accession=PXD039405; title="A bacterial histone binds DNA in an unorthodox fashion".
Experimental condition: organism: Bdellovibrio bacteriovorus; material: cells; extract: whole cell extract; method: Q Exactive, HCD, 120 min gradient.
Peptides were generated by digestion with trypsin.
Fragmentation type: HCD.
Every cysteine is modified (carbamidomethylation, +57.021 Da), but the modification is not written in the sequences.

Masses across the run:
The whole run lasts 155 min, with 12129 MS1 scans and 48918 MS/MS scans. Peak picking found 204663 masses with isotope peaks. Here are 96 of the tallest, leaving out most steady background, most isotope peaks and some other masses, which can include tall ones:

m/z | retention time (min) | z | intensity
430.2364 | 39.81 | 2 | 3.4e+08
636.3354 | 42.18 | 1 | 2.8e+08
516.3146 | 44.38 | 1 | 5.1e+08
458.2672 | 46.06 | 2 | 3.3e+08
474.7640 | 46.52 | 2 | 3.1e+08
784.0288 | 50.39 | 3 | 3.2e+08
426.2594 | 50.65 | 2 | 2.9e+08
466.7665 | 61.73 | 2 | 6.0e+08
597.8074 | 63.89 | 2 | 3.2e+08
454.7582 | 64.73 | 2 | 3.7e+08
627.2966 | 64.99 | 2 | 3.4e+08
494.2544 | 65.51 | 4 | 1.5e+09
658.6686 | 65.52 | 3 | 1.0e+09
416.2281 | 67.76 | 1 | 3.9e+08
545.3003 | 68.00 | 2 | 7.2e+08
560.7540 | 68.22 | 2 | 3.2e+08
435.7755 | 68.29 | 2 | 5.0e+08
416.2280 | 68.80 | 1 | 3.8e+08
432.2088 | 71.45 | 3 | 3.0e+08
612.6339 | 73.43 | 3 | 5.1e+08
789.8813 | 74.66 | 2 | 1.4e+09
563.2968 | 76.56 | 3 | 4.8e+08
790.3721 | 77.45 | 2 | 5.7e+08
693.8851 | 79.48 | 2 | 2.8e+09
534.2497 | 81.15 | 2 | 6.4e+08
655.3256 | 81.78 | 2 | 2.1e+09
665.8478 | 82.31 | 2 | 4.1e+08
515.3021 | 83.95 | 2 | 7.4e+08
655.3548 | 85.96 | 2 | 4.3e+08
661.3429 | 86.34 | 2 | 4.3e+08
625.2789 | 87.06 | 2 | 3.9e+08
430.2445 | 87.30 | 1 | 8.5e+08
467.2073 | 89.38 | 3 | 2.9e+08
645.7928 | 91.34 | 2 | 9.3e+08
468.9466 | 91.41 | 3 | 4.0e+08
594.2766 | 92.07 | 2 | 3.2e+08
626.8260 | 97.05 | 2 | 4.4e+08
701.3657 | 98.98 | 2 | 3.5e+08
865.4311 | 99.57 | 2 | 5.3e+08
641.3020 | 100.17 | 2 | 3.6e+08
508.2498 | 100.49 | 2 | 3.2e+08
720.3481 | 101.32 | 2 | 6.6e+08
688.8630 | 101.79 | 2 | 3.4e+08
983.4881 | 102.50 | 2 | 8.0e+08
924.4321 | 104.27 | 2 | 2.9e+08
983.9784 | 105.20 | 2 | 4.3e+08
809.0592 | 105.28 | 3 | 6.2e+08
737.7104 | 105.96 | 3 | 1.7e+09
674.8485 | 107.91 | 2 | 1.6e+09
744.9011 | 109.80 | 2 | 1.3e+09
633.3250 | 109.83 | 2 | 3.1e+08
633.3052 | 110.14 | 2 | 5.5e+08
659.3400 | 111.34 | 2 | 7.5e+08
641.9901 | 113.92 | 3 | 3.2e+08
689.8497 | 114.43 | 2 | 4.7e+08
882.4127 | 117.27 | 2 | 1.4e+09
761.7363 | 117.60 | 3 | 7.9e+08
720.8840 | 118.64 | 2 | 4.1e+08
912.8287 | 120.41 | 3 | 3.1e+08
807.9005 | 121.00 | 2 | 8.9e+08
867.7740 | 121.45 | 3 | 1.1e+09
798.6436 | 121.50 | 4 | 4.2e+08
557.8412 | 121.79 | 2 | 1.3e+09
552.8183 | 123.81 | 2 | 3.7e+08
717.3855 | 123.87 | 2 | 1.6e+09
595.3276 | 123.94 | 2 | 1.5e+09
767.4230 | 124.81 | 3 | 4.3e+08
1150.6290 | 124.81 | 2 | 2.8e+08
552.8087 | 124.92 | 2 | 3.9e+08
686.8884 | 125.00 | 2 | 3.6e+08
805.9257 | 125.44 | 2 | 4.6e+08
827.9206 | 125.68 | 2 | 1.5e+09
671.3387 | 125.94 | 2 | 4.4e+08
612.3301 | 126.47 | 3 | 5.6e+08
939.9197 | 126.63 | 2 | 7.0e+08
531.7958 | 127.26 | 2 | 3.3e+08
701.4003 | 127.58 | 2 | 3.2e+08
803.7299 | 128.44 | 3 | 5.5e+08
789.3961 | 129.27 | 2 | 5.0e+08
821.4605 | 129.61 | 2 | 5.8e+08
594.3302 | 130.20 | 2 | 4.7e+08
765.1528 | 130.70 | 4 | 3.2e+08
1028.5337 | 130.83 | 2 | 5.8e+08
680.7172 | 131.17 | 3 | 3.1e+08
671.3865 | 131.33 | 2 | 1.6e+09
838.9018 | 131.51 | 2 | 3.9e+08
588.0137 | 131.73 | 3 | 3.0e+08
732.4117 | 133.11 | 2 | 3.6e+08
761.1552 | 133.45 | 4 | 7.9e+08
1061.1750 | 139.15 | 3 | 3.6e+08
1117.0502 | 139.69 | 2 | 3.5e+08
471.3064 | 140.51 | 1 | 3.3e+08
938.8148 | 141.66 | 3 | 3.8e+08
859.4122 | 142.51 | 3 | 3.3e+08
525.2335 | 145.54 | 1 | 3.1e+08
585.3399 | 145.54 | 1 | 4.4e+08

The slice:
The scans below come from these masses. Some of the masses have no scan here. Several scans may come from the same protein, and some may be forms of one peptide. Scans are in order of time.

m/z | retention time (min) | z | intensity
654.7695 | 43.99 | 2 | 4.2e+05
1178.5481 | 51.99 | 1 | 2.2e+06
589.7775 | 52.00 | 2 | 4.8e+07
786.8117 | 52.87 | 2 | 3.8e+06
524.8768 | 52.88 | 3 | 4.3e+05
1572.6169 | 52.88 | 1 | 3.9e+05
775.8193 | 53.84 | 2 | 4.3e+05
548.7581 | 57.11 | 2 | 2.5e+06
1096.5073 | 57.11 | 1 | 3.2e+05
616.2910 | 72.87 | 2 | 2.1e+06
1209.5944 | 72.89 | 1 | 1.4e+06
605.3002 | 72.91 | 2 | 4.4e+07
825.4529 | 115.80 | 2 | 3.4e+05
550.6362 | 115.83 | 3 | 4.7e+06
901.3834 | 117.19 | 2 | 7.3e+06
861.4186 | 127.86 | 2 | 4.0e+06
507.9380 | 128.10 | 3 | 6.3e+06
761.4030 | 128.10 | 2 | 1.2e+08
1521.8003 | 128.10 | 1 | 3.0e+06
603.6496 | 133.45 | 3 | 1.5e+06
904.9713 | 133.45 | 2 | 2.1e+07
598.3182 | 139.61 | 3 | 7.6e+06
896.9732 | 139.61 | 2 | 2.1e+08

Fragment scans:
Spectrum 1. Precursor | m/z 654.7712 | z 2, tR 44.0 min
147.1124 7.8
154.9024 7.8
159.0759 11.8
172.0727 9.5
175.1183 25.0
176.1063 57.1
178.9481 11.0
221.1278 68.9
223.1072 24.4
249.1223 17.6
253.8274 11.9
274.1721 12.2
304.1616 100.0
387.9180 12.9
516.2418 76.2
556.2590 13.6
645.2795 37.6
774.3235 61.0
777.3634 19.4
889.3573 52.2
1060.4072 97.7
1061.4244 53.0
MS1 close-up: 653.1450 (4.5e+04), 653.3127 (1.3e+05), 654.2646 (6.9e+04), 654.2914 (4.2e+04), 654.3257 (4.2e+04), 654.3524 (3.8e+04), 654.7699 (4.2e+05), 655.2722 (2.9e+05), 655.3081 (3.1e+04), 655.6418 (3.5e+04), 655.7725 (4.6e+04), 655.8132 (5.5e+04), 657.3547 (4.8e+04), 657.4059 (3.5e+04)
What it could be:
1) FTGNDEEPDER [almost certain]
From: Serine protein kinase (prkA, Q6MR70)
Marked peaks: 304.1616 (y2+); 1060.4072 (y9+); 516.2418 (y4+); 221.1278 (a2+); 774.3235 (y6+); 889.3573 (y7+); 645.2795 (y5+); 175.1183 (y1+); 249.1223 (b2+); 159.0759 (int TG); 172.0727 (int GN)

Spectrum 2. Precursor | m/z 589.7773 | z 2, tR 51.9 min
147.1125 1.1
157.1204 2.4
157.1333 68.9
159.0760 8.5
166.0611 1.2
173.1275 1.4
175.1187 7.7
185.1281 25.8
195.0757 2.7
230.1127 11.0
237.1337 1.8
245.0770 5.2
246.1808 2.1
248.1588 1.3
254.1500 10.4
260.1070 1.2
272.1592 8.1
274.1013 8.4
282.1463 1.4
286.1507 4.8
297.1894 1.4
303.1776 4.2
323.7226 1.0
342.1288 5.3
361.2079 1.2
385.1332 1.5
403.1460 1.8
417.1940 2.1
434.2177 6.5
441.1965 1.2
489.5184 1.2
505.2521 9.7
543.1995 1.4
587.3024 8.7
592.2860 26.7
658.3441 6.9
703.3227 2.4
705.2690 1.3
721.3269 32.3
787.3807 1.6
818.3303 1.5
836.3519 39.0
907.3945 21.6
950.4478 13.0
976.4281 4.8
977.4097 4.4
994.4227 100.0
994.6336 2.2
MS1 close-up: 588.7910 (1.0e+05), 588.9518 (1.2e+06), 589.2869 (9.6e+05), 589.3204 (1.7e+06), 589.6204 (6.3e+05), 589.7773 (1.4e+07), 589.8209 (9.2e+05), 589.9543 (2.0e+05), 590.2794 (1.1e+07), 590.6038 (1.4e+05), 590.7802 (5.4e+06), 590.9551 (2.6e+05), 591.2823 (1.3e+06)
What it could be:
1) AISADESAMQR [almost certain]
From: Serine protein kinase (prkA, Q6MR70)
Marked peaks: 994.4227 (y9+); 157.1333 (a2+); 836.3519 (y7+); 721.3269 (y6+); 592.2860 (y5+); 185.1281 (b2+); 907.3945 (y8+); 254.1500 (b3-H2O+); 505.2521 (y4+); 159.0760 (int SA); 274.1013 (int SAD); 272.1592 (b3+); 175.1187 (y1+); 434.2177 (y3+); 245.0770 (int DE); 286.1507 (y2-NH3+); 977.4097 (y9-NH3+); 303.1776 (y2+); 703.3227 (y6-H2O+); 417.1940 (y3-NH3+); 403.1460 (int SADE); 260.1070 (int MQ)

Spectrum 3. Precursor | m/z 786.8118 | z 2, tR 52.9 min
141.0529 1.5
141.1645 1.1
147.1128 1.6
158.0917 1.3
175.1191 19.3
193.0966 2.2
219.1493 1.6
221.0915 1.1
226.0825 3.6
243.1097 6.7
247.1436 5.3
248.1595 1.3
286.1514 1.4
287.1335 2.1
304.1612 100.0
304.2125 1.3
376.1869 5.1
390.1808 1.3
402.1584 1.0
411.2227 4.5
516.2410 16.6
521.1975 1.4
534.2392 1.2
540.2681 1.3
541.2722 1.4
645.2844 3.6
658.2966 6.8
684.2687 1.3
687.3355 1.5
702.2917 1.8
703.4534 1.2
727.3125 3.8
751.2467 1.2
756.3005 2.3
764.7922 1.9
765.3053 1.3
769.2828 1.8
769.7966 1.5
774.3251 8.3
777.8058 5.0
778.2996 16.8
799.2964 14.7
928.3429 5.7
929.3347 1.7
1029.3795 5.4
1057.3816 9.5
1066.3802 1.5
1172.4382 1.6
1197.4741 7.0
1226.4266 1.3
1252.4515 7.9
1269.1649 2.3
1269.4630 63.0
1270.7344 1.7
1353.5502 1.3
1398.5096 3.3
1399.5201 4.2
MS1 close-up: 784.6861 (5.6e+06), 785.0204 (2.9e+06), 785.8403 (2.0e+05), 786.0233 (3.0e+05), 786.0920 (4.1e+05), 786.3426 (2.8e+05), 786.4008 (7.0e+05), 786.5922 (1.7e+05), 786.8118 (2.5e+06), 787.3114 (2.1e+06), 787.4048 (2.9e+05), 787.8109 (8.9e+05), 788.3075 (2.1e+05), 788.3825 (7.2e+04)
Against scan 1, this peptide measures about 264.08 Da heavier. Shared peaks include that scan's y1+, y2+, y4+, y5+ and y6+.
What it could be:
1) NQFTGNDEEPDER plus a sodium ion in place of a proton (+21.982 Da), site not determined [highly likely]
From: Serine protein kinase (prkA, Q6MR70)
Marked peaks: 304.1612 (y2+); 1269.4630 (b11+); 175.1191 (y1+); 778.2996 (precursor-NH3++); 516.2410 (y4+); 799.2964 (b7+); 1057.3816 (b9+); 774.3251 (y6+); 1252.4515 (b11-NH3+); 243.1097 (b2+); 928.3429 (b8+); 777.8058 (precursor-H2O++); 1399.5201 (b12+ M+1); 645.2844 (y5+); 226.0825 (b2-NH3+); 1398.5096 (b12+); 287.1335 (y2-NH3+); 286.1514 (y2-H2O+); 158.0917 (y1-NH3+); 390.1808 (b3+); 402.1584 (y3-NH3+)

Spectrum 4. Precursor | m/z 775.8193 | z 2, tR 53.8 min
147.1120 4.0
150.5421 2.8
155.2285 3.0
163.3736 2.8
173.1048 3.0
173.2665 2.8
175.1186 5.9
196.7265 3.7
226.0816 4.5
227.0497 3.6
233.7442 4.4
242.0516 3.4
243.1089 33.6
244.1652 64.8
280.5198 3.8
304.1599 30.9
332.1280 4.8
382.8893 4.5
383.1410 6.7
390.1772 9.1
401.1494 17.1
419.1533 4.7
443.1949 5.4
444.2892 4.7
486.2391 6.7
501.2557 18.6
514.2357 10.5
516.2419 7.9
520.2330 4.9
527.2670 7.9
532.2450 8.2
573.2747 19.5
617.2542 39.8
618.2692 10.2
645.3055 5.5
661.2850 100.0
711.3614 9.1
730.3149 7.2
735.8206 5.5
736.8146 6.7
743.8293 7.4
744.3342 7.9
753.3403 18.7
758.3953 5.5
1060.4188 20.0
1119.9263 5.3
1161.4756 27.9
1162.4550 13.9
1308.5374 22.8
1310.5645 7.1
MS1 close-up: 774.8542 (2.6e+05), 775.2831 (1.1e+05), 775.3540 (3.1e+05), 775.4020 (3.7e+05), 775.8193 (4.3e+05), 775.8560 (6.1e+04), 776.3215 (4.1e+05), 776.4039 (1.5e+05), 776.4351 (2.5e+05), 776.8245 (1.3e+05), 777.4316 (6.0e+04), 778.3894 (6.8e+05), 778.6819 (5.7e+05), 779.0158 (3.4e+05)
Compared with scan 3, the neutral mass is about 21.98 Da lighter. The peaks in common include scan 3's b2+, b3+, y1+, y2+ and y4+.
What it could be:
1) NQFTGNDEEPDER [almost certain]
From: Serine protein kinase (prkA, Q6MR70)
Marked peaks: 243.1089 (b2+); 304.1599 (y2+); 1161.4756 (y10+); 1308.5374 (y11+); 1060.4188 (y9+); 390.1772 (b3+); 516.2419 (y4+); 175.1186 (y1+); 226.0816 (b2-NH3+)

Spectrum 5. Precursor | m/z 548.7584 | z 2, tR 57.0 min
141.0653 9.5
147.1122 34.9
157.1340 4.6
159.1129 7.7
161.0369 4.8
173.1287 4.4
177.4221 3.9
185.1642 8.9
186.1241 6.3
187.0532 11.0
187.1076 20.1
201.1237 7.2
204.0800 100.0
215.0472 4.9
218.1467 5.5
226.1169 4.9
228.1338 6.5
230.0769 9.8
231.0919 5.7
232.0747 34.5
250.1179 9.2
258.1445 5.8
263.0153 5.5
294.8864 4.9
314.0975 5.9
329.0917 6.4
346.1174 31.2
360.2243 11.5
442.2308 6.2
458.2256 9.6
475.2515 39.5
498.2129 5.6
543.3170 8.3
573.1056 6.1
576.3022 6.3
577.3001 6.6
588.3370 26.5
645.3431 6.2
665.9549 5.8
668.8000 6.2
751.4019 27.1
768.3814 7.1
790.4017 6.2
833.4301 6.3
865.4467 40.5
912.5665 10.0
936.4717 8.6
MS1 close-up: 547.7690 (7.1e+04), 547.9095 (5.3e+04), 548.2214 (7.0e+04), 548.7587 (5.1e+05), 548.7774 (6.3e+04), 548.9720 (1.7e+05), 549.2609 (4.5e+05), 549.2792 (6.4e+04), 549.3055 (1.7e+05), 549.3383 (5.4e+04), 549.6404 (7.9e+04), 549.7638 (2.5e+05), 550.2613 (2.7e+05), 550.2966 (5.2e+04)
What it could be:
1) CANYIDNVK [almost certain]
From: Serine protein kinase (prkA, Q6MR70)
Marked peaks: 204.0800 (a2+); 865.4467 (y7+); 475.2515 (y4+); 147.1122 (y1+); 232.0747 (b2+); 346.1174 (b3+); 751.4019 (y6+); 588.3370 (y5+); 360.2243 (y3+); 230.0769 (int DN); 458.2256 (y4-NH3+); 936.4717 (y8+); 329.0917 (b3-NH3+); 442.2308 (int IDNV)

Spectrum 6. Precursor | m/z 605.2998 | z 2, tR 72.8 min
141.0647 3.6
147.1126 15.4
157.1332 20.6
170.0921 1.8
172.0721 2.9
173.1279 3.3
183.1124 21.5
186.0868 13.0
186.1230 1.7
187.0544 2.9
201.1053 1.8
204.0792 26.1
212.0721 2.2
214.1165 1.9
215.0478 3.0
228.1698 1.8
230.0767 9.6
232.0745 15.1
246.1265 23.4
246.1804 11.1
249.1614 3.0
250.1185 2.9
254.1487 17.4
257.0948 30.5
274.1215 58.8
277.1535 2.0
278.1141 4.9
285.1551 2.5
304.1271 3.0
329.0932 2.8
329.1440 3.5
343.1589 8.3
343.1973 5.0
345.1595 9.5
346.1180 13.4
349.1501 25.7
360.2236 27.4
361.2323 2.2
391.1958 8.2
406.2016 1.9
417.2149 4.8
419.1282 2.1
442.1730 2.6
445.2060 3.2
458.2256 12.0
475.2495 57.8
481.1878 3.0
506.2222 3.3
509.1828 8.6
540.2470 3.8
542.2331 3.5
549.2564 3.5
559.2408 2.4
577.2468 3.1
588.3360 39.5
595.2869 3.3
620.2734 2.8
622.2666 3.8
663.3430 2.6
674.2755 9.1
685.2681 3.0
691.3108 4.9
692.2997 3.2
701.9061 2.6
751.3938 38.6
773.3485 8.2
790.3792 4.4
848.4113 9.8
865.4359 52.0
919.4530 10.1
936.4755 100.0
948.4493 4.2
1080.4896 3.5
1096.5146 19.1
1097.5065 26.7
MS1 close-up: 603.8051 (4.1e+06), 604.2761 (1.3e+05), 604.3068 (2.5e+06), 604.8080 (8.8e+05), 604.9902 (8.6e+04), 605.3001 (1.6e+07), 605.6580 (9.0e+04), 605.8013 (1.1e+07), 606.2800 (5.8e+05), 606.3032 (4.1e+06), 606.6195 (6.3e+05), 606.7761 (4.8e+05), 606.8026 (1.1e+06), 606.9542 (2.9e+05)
Against scan 5, the neutral mass is about 113.08 Da heavier. Recurring here: that scan's y1+, y3+, y4+, y5+, y6+, y7+ and y8+. Moved by the same mass: scan 5's b2+ to 345.1595 (b3+ here).
What it could be:
1) LCANYIDNVK [almost certain]
From: Serine protein kinase (prkA, Q6MR70)
Marked peaks: 936.4755 (y8+); 274.1215 (b2+); 475.2495 (y4+); 865.4359 (y7+); 588.3360 (y5+); 751.3938 (y6+); 360.2236 (y3+); 204.0792 (int CA-CO); 349.1501 (int ANY); 246.1265 (a2+); 1096.5146 (y9+); 147.1126 (y1+); 232.0745 (int CA); 346.1180 (int CAN); 186.0868 (int AN); 458.2256 (y4-NH3+); 246.1804 (y2+); 919.4530 (y8-NH3+); 848.4113 (y7-NH3+); 230.0767 (int DN); 345.1595 (b3+); 509.1828 (int CANY); 343.1589 (int IDN); 391.1958 (int NYI); 343.1973 (y3-NH3+); 278.1141 (int NY); 540.2470 (y9-NH3++); 622.2666 (b5+); 329.1440 (int DNV); 506.2222 (int NYID); 249.1614 (int YI-CO); 250.1185 (int NY-CO); 442.1730 (b4-NH3+); 277.1535 (int YI); 214.1165 (int NV); 228.1698 (y2-H2O+); 186.1230 (int NV-CO)

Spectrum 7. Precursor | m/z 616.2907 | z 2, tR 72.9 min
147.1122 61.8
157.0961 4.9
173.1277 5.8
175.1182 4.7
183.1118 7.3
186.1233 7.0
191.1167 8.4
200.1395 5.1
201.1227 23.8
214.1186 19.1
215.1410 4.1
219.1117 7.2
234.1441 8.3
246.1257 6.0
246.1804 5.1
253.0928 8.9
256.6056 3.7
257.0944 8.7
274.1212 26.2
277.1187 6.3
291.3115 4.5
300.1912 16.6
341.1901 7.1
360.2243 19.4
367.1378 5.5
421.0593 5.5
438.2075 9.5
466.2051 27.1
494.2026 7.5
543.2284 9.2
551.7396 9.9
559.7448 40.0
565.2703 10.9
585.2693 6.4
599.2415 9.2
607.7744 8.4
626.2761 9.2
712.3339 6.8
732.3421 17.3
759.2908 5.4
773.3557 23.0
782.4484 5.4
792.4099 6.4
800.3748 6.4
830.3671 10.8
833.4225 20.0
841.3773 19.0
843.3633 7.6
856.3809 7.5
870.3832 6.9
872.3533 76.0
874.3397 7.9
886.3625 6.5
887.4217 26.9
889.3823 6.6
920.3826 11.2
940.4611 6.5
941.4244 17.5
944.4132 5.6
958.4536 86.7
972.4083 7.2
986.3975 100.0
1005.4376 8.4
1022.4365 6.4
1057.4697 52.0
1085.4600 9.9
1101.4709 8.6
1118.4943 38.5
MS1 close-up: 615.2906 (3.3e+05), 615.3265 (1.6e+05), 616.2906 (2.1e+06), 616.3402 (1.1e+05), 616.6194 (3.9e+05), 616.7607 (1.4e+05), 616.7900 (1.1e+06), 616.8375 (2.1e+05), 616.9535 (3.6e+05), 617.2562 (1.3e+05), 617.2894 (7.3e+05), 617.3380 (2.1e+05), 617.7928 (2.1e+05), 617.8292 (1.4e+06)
Compared with scan 6, the neutral mass is about 21.98 Da heavier. Shared peaks include scan 6's b2+, y1+, y2+ and y3+. Shifted by that mass: that scan's y7+ to 887.4217, y8+ to 958.4536, y9+ to 1118.4943.
What it could be:
1) LCANYIDNVK and a sodium ion in place of a proton (+21.982 Da), position not fixed by the fragments [highly likely]
From: Serine protein kinase (prkA, Q6MR70)
Marked peaks: 986.3975 (b8+); 958.4536 (y8+); 872.3533 (b7+); 147.1122 (y1+); 1057.4697 (a9+); 559.7448 (y9++); 1118.4943 (y9+); 887.4217 (y7+); 274.1212 (b2+); 360.2243 (y3+); 214.1186 (int NV); 941.4244 (y8-NH3+); 1085.4600 (b9+); 1101.4709 (y9-NH3+); 607.7744 (precursor-NH3++); 186.1233 (int NV-CO); 870.3832 (y7-NH3+); 246.1257 (a2+); 246.1804 (y2+)

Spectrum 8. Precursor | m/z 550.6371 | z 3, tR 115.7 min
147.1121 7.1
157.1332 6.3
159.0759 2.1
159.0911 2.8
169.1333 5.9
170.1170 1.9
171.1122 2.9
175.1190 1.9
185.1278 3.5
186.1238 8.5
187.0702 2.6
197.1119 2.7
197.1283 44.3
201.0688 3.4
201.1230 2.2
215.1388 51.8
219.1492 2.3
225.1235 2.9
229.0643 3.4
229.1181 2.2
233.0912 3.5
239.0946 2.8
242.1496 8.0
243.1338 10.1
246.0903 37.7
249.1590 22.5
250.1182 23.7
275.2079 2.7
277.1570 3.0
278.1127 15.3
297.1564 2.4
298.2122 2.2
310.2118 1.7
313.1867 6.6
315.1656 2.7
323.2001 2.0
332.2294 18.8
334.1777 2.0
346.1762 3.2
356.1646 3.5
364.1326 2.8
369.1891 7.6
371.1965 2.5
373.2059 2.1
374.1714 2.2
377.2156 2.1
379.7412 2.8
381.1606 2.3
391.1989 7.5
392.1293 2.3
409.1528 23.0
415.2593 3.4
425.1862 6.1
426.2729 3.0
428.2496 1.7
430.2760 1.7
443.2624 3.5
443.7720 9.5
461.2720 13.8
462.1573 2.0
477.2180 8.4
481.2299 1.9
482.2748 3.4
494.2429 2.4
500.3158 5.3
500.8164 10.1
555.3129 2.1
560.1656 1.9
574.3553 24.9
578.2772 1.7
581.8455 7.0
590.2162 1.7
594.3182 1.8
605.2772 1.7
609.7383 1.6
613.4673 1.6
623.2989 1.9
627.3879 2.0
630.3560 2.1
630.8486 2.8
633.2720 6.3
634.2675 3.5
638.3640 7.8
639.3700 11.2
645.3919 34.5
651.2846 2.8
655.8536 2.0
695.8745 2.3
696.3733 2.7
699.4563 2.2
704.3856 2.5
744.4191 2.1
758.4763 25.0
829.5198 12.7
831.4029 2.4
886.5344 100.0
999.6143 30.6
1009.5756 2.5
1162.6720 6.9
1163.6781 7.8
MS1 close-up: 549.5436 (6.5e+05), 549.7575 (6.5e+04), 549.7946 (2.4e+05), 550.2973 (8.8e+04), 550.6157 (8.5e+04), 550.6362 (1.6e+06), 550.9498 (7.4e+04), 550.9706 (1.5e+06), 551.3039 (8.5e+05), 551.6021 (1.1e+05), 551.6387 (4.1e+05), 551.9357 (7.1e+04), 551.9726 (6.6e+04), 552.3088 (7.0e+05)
What it could be:
1) EIMNYIGALALEGKK [almost certain]
From: Serine protein kinase (prkA, Q6MR70)
Marked peaks: 886.5344 (y9+); 215.1388 (a2+); 246.0903 (int MN); 645.3919 (y6+); 999.6143 (y10+); 758.4763 (y7+); 574.3553 (y5+); 250.1182 (int NY-CO); 409.1528 (int MNY); 249.1590 (int YI-CO); 332.2294 (y3+); 278.1127 (int NY); 461.2720 (y4+); 829.5198 (y8+); 243.1338 (b2+); 443.7720 (y9++); 186.1238 (int GK); 242.1496 (int IGA); 1163.6781 (y11+ M+1); 391.1989 (int NYI); 147.1121 (y1+); 581.8455 (y11++); 1162.6720 (y11+); 313.1867 (int GALA); 157.1332 (int AL-CO); 633.2720 (b5-H2O+); 500.3158 (y10++); 356.1646 (b3-H2O+); 443.2624 (y4-H2O+); 185.1278 (int AL); 415.2593 (y8++); 346.1762 (a3+); 277.1570 (int YI); 225.1235 (b2-H2O+); 171.1122 (int IG); 379.7412 (y7++); 651.2846 (b5+); 275.2079 (y2+); 315.1656 (int EGK); 696.3733 (y13-NH3++ M+1); 187.0702 (int EG); 704.3856 (y13++); 297.1564 (int EGK-H2O); 695.8745 (y13-NH3++); 298.2122 (int LAL); 374.1714 (b3+); 630.3560 (y12-NH3++); 159.0759 (int EG-CO); 627.3879 (y6-H2O+); 323.2001 (y6++); 334.1777 (int YIG); 428.2496 (int LEGK)

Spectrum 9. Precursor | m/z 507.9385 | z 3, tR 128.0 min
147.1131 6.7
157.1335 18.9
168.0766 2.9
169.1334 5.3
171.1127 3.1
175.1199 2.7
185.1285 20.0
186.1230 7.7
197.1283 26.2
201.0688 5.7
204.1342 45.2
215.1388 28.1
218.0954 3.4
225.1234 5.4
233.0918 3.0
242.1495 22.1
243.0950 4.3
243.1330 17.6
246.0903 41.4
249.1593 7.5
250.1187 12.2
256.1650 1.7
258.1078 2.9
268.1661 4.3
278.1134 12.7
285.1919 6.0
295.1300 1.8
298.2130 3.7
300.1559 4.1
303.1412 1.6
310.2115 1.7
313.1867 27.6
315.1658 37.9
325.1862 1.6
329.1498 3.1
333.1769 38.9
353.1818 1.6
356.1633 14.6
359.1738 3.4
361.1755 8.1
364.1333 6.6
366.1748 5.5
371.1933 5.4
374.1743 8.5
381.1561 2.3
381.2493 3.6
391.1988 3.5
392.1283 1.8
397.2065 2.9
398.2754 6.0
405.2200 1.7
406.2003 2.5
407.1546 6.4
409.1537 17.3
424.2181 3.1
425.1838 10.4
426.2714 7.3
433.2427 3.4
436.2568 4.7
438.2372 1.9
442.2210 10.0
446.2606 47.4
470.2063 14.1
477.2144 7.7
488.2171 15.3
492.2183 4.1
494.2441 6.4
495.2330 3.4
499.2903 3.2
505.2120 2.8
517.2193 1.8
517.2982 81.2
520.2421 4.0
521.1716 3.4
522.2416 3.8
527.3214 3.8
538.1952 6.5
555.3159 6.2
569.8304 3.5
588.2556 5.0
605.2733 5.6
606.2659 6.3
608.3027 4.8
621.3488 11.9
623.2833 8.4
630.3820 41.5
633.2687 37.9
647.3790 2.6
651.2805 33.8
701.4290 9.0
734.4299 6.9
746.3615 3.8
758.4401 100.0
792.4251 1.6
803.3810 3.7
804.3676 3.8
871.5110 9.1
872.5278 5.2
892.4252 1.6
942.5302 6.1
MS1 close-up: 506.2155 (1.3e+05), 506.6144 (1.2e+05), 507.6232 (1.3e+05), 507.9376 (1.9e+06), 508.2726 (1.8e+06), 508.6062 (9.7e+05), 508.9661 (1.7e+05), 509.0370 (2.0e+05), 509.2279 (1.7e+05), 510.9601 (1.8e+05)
Compared with scan 8, this peptide measures about 128.10 Da lighter. The peaks in common include that scan's b2+, b3+, b5+ and y1+. Moved by the same mass: that scan's y3+ to 204.1342 (y2+ here), y4+ to 333.1769 (y3+ here), y5+ to 446.2606 (y4+ here), y6+ to 517.2982 (y5+ here), y7+ to 630.3820 (y6+ here).
What it could be:
1) EIMNYIGALALEGK [almost certain]
From: Serine protein kinase (prkA, Q6MR70)
Marked peaks: 758.4401 (y8+); 517.2982 (y5+); 446.2606 (y4+); 204.1342 (y2+); 630.3820 (y6+); 246.0903 (int MN); 333.1769 (y3+); 315.1658 (y3-H2O+); 633.2687 (b5-H2O+); 651.2805 (b5+); 215.1388 (a2+); 313.1867 (int GALA); 242.1495 (int IGA); 185.1285 (int AL); 157.1335 (int AL-CO); 243.1330 (b2+); 409.1537 (int MNY); 488.2171 (b4+); 356.1633 (b3-H2O+); 470.2063 (b4-H2O+); 278.1134 (int NY); 250.1187 (int NY-CO); 374.1743 (b3+); 623.2833 (a5+); 186.1230 (y2-H2O+); 147.1131 (y1+); 225.1234 (b2-H2O+); 371.1933 (int ALEG); 300.1559 (int LEG); 522.2416 (int IMNY); 298.2130 (int LAL); 803.3810 (b7-H2O+); 391.1988 (int NYI); 359.1738 (int IMN); 218.0954 (int MN-CO); 499.2903 (y5-H2O+); 171.1127 (int IG); 256.1650 (int ALA); 892.4252 (b8+)

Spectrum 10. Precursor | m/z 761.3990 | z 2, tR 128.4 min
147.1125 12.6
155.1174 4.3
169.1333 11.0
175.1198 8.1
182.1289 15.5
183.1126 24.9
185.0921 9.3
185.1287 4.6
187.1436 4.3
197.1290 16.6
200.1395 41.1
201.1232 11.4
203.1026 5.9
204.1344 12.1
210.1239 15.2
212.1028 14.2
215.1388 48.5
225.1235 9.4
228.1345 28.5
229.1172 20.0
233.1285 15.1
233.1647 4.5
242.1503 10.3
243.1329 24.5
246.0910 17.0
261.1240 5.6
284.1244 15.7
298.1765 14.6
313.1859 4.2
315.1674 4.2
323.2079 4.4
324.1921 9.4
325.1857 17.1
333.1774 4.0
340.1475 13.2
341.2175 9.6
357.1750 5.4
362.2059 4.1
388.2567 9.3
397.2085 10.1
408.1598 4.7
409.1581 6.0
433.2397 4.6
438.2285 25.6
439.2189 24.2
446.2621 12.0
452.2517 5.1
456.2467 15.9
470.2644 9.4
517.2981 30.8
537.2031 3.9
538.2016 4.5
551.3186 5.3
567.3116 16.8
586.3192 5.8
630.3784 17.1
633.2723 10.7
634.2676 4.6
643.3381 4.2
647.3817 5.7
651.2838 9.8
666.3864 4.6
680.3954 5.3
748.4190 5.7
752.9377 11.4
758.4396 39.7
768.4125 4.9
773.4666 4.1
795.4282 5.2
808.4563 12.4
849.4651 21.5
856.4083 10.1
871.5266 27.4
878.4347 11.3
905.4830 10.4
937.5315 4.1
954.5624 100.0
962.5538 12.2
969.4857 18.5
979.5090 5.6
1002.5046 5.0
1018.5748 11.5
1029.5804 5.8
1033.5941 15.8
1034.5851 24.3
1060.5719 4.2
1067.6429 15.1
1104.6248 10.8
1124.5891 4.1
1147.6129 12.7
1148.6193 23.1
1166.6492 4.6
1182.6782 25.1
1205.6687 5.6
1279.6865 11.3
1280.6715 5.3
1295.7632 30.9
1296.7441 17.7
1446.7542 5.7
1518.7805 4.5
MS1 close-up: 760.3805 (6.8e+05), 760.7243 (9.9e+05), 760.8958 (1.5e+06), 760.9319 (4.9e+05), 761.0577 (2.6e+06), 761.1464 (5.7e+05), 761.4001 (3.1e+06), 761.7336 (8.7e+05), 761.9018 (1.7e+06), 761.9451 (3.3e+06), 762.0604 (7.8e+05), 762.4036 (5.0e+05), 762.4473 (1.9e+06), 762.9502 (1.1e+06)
The same neutral mass as scan 9, at another charge and at about the same time. The peaks in common include that scan's b5+, y1+, y2+, y3+, y4+, y5+, y6+ and y8+.
What it could be:
1) EIMNYIGALALEGK [highly likely]
From: Serine protein kinase (prkA, Q6MR70)
Marked peaks: 215.1388 (a2+); 758.4396 (y8+); 517.2981 (y5+); 871.5266 (y9+); 243.1329 (b2+); 1034.5851 (y10+); 1148.6193 (y11+); 630.3784 (y6+); 147.1125 (y1+); 204.1344 (y2+); 446.2621 (y4+); 1279.6865 (y12+); 633.2723 (b5-H2O+); 242.1503 (int IGA); 651.2838 (b5+); 225.1235 (b2-H2O+); 315.1674 (y3-H2O+); 313.1859 (int GALA); 333.1774 (y3+)
Likely co-fragmented peptide: QVIDIPNLIELQK (2+), giving 228.1345 (b2+); 341.2175 (b3+); 388.2567 (y3+); 456.2467 (b4+); 666.3864 (b6+); 954.5624 (y8+); 1067.6429 (y9+); 1182.6782 (y10+); 1295.7632 (y11+)

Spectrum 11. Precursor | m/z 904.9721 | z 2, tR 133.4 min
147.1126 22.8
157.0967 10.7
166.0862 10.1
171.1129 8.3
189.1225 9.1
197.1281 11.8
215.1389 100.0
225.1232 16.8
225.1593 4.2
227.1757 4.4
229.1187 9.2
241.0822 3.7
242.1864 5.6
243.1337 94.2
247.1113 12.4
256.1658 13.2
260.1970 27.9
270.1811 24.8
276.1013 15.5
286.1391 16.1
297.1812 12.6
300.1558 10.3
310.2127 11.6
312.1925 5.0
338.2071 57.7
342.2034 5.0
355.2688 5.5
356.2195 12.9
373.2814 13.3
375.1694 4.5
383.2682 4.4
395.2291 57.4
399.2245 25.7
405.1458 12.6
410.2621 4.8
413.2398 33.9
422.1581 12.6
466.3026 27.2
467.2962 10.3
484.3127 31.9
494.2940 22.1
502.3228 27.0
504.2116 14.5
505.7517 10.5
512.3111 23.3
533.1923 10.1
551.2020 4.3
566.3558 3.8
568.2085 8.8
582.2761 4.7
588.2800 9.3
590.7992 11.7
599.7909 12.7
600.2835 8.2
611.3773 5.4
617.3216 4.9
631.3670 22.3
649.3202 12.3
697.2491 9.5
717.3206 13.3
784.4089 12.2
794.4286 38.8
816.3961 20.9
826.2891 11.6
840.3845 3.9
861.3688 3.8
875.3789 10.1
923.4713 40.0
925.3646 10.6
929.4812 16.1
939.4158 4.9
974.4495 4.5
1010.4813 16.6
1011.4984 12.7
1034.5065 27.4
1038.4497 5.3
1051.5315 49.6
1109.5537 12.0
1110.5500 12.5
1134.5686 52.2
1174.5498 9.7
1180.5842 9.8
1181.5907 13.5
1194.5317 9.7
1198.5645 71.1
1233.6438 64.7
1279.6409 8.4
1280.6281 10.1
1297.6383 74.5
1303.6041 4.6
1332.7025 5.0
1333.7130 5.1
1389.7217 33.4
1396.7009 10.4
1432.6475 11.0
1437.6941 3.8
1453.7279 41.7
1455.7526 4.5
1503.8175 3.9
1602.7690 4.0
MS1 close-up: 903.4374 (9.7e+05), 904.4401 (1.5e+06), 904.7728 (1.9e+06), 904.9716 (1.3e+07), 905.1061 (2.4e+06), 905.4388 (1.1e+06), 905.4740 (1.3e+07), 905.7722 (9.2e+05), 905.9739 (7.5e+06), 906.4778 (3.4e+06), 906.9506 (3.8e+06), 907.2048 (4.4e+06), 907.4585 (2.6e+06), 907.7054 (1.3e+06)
What it could be:
1) ELLGVVM(ox)QEYEEIIK [almost certain]
From: Serine protein kinase (prkA, Q6MR70)
Marked peaks: 215.1389 (a2+); 243.1337 (b2+); 1297.6383 (y10+); 1198.5645 (y9+); 1233.6438 (y10-CH4SO+); 338.2071 (b3-H2O+); 395.2291 (b4-H2O+); 1134.5686 (y9-CH4SO+); 1051.5315 (y8+); 1453.7279 (y12+); 923.4713 (y7+); 794.4286 (y6+); 413.2398 (b4+); 1389.7217 (y12-CH4SO+); 484.3127 (y4-H2O+); 260.1970 (y2+); 1034.5065 (y8-NH3+); 502.3228 (y4+); 270.1811 (int LGV); 512.3111 (b5+); 147.1126 (y1+); 631.3670 (y5+); 494.2940 (b5-H2O+); 225.1232 (b2-H2O+); 276.1013 (int M(ox)Q); 504.2116 (int VM(ox)QE); 373.2814 (y3+); 256.1658 (int GVV); 356.2195 (b3+); 599.7909 (y9++); 422.1581 (int EYE); 405.1458 (int M(ox)QE); 247.1113 (int VM(ox)); 649.3202 (y10++); 157.0967 (int GV); 1396.7009 (y11+); 568.2085 (int M(ox)QEY); 171.1129 (int LG); 242.1864 (y2-H2O+); 355.2688 (y3-H2O+); 611.3773 (b6+); 1333.7130 (y11-CH4SO+ M+1); 1332.7025 (y11-CH4SO+); 617.3216 (y10-CH4SO++); 375.1694 (int VM(ox)Q); 383.2682 (int LLGV); 227.1757 (int LL); 551.2020 (int EYEE)
Likely co-fragmented peptide: DLPNREDVAVAVEENMIVEYYSR (3+), giving 229.1187 (b2+); 588.2800 (y4+); 717.3206 (y5+); 840.3845 (b7+); 1109.5537 (b10+); 1174.5498 (y9+); 1303.6041 (y10+); 1432.6475 (y11+)

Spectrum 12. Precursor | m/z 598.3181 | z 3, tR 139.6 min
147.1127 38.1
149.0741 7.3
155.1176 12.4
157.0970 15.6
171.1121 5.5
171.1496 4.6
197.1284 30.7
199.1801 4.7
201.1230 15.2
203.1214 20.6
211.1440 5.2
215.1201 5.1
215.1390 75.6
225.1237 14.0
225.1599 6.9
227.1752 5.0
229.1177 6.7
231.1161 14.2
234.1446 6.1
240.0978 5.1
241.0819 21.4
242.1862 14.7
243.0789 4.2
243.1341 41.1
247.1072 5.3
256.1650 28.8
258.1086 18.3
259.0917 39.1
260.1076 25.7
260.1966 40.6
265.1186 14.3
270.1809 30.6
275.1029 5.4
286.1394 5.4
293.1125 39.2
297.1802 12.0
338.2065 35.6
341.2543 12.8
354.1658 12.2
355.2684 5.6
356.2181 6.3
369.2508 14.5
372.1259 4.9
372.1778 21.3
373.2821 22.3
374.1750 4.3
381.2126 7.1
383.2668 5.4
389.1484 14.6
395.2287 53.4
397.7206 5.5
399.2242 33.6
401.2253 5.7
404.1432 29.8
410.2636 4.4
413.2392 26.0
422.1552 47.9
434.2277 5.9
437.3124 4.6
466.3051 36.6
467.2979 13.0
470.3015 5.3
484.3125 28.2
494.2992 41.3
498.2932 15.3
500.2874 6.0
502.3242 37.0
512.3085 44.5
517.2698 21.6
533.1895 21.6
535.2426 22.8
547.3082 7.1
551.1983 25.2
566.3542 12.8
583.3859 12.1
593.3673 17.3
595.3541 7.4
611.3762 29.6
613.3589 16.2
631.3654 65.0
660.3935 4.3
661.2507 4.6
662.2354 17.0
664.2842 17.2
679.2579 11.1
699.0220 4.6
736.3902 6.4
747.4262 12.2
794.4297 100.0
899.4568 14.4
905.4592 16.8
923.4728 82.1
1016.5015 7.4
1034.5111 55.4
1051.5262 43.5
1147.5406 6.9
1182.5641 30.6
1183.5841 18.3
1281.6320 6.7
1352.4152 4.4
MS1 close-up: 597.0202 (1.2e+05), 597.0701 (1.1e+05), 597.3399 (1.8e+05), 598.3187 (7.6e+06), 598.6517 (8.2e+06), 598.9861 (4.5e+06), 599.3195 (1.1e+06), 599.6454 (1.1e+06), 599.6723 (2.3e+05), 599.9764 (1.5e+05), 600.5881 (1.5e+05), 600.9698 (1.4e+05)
Compared with scan 11, the neutral mass is about 16.00 Da lighter. Recurring here: that scan's y1+, y2+, y3+, y4+, y5+, y6+, y7+ and y8+. Shifted by that mass: that scan's y9+ to 1182.5641, y10+ to 1281.6320.
What it could be:
1) ELLGVVMQEYEEIIK [almost certain]
From: Serine protein kinase (prkA, Q6MR70)
Marked peaks: 794.4297 (y6+); 923.4728 (y7+); 215.1390 (a2+); 631.3654 (y5+); 1034.5111 (y8-NH3+); 395.2287 (b4-H2O+); 422.1552 (int EYE); 512.3085 (b5+); 1051.5262 (y8+); 494.2992 (b5-H2O+); 243.1341 (b2+); 260.1966 (y2+); 293.1125 (int EY); 259.0917 (int EE); 147.1127 (y1+); 502.3242 (y4+); 338.2065 (b3-H2O+); 270.1809 (int LGV); 1182.5641 (y9+); 404.1432 (int EYE-H2O); 611.3762 (b6+); 256.1650 (int GVV); 484.3125 (y4-H2O+); 413.2392 (b4+); 260.1076 (int MQ); 551.1983 (int EYEE); 535.2426 (int YEEI); 373.2821 (y3+); 241.0819 (int EE-H2O); 372.1778 (int EEI); 203.1214 (int VM-CO); 258.1086 (int QE); 593.3673 (b6-H2O+); 905.4592 (y7-H2O+); 613.3589 (y5-H2O+); 157.0970 (int GV); 242.1862 (y2-H2O+); 389.1484 (int MQE); 369.2508 (int LGVV); 265.1186 (int EY-CO); 231.1161 (int VM); 225.1237 (b2-H2O+); 354.1658 (int EEI-H2O); 583.3859 (a6+); 1281.6320 (y10+); 356.2181 (b3+); 355.2684 (y3-H2O+); 171.1121 (int LG); 397.7206 (y6++); 275.1029 (int EY-H2O); 383.2668 (int LLGV); 240.0978 (int QE-H2O); 227.1752 (int LL); 199.1801 (int LL-CO)
Likely co-fragmented peptide: TPLTSILSFSSLLAESK (3+), giving 234.1446 (y2+); 434.2277 (y4+); 547.3082 (y5+); 660.3935 (y6+); 747.4262 (y7+)

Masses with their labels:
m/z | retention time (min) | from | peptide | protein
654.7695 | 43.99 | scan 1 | FTGNDEEPDER | prkA
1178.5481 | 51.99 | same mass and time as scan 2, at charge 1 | AISADESAMQR | prkA
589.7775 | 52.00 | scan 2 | AISADESAMQR | prkA
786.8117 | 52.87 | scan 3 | NQFTGNDEEPDER + a sodium ion in place of a proton (+21.982 Da) (site open) | prkA
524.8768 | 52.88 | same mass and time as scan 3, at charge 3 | NQFTGNDEEPDER with a sodium ion in place of a proton (+21.982 Da) (unlocalised) | prkA
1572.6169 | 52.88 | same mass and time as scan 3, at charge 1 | NQFTGNDEEPDER and a sodium ion in place of a proton (+21.982 Da), position not fixed by the fragments | prkA
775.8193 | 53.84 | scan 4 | NQFTGNDEEPDER | prkA
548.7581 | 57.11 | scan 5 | CANYIDNVK | prkA
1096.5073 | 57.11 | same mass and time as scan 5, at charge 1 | CANYIDNVK | prkA
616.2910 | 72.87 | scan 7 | LCANYIDNVK with a sodium ion in place of a proton (+21.982 Da); the site is not settled | prkA
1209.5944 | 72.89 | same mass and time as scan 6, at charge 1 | LCANYIDNVK | prkA
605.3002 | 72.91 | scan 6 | LCANYIDNVK | prkA
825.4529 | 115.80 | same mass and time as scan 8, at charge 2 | EIMNYIGALALEGKK | prkA
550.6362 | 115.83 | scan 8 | EIMNYIGALALEGKK | prkA
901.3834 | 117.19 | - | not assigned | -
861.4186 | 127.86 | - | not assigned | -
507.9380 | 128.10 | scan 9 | EIMNYIGALALEGK | prkA
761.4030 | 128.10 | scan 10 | EIMNYIGALALEGK | prkA
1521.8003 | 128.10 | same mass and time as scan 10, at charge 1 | EIMNYIGALALEGK | prkA
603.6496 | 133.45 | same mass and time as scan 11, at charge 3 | ELLGVVM(ox)QEYEEIIK | prkA
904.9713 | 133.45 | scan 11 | ELLGVVM(ox)QEYEEIIK | prkA
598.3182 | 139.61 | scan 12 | ELLGVVMQEYEEIIK | prkA
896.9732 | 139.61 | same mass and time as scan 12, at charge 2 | ELLGVVMQEYEEIIK | prkA

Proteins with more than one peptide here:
- Scans 1, 2, 3, 4, 5, 6, 7, 8, 9, 10, 11 and 12: 8 peptides of Serine protein kinase (prkA, Q6MR70). These scans cover residues 513-527, 533-553, 563-575 and 597-611 of its 691 residues.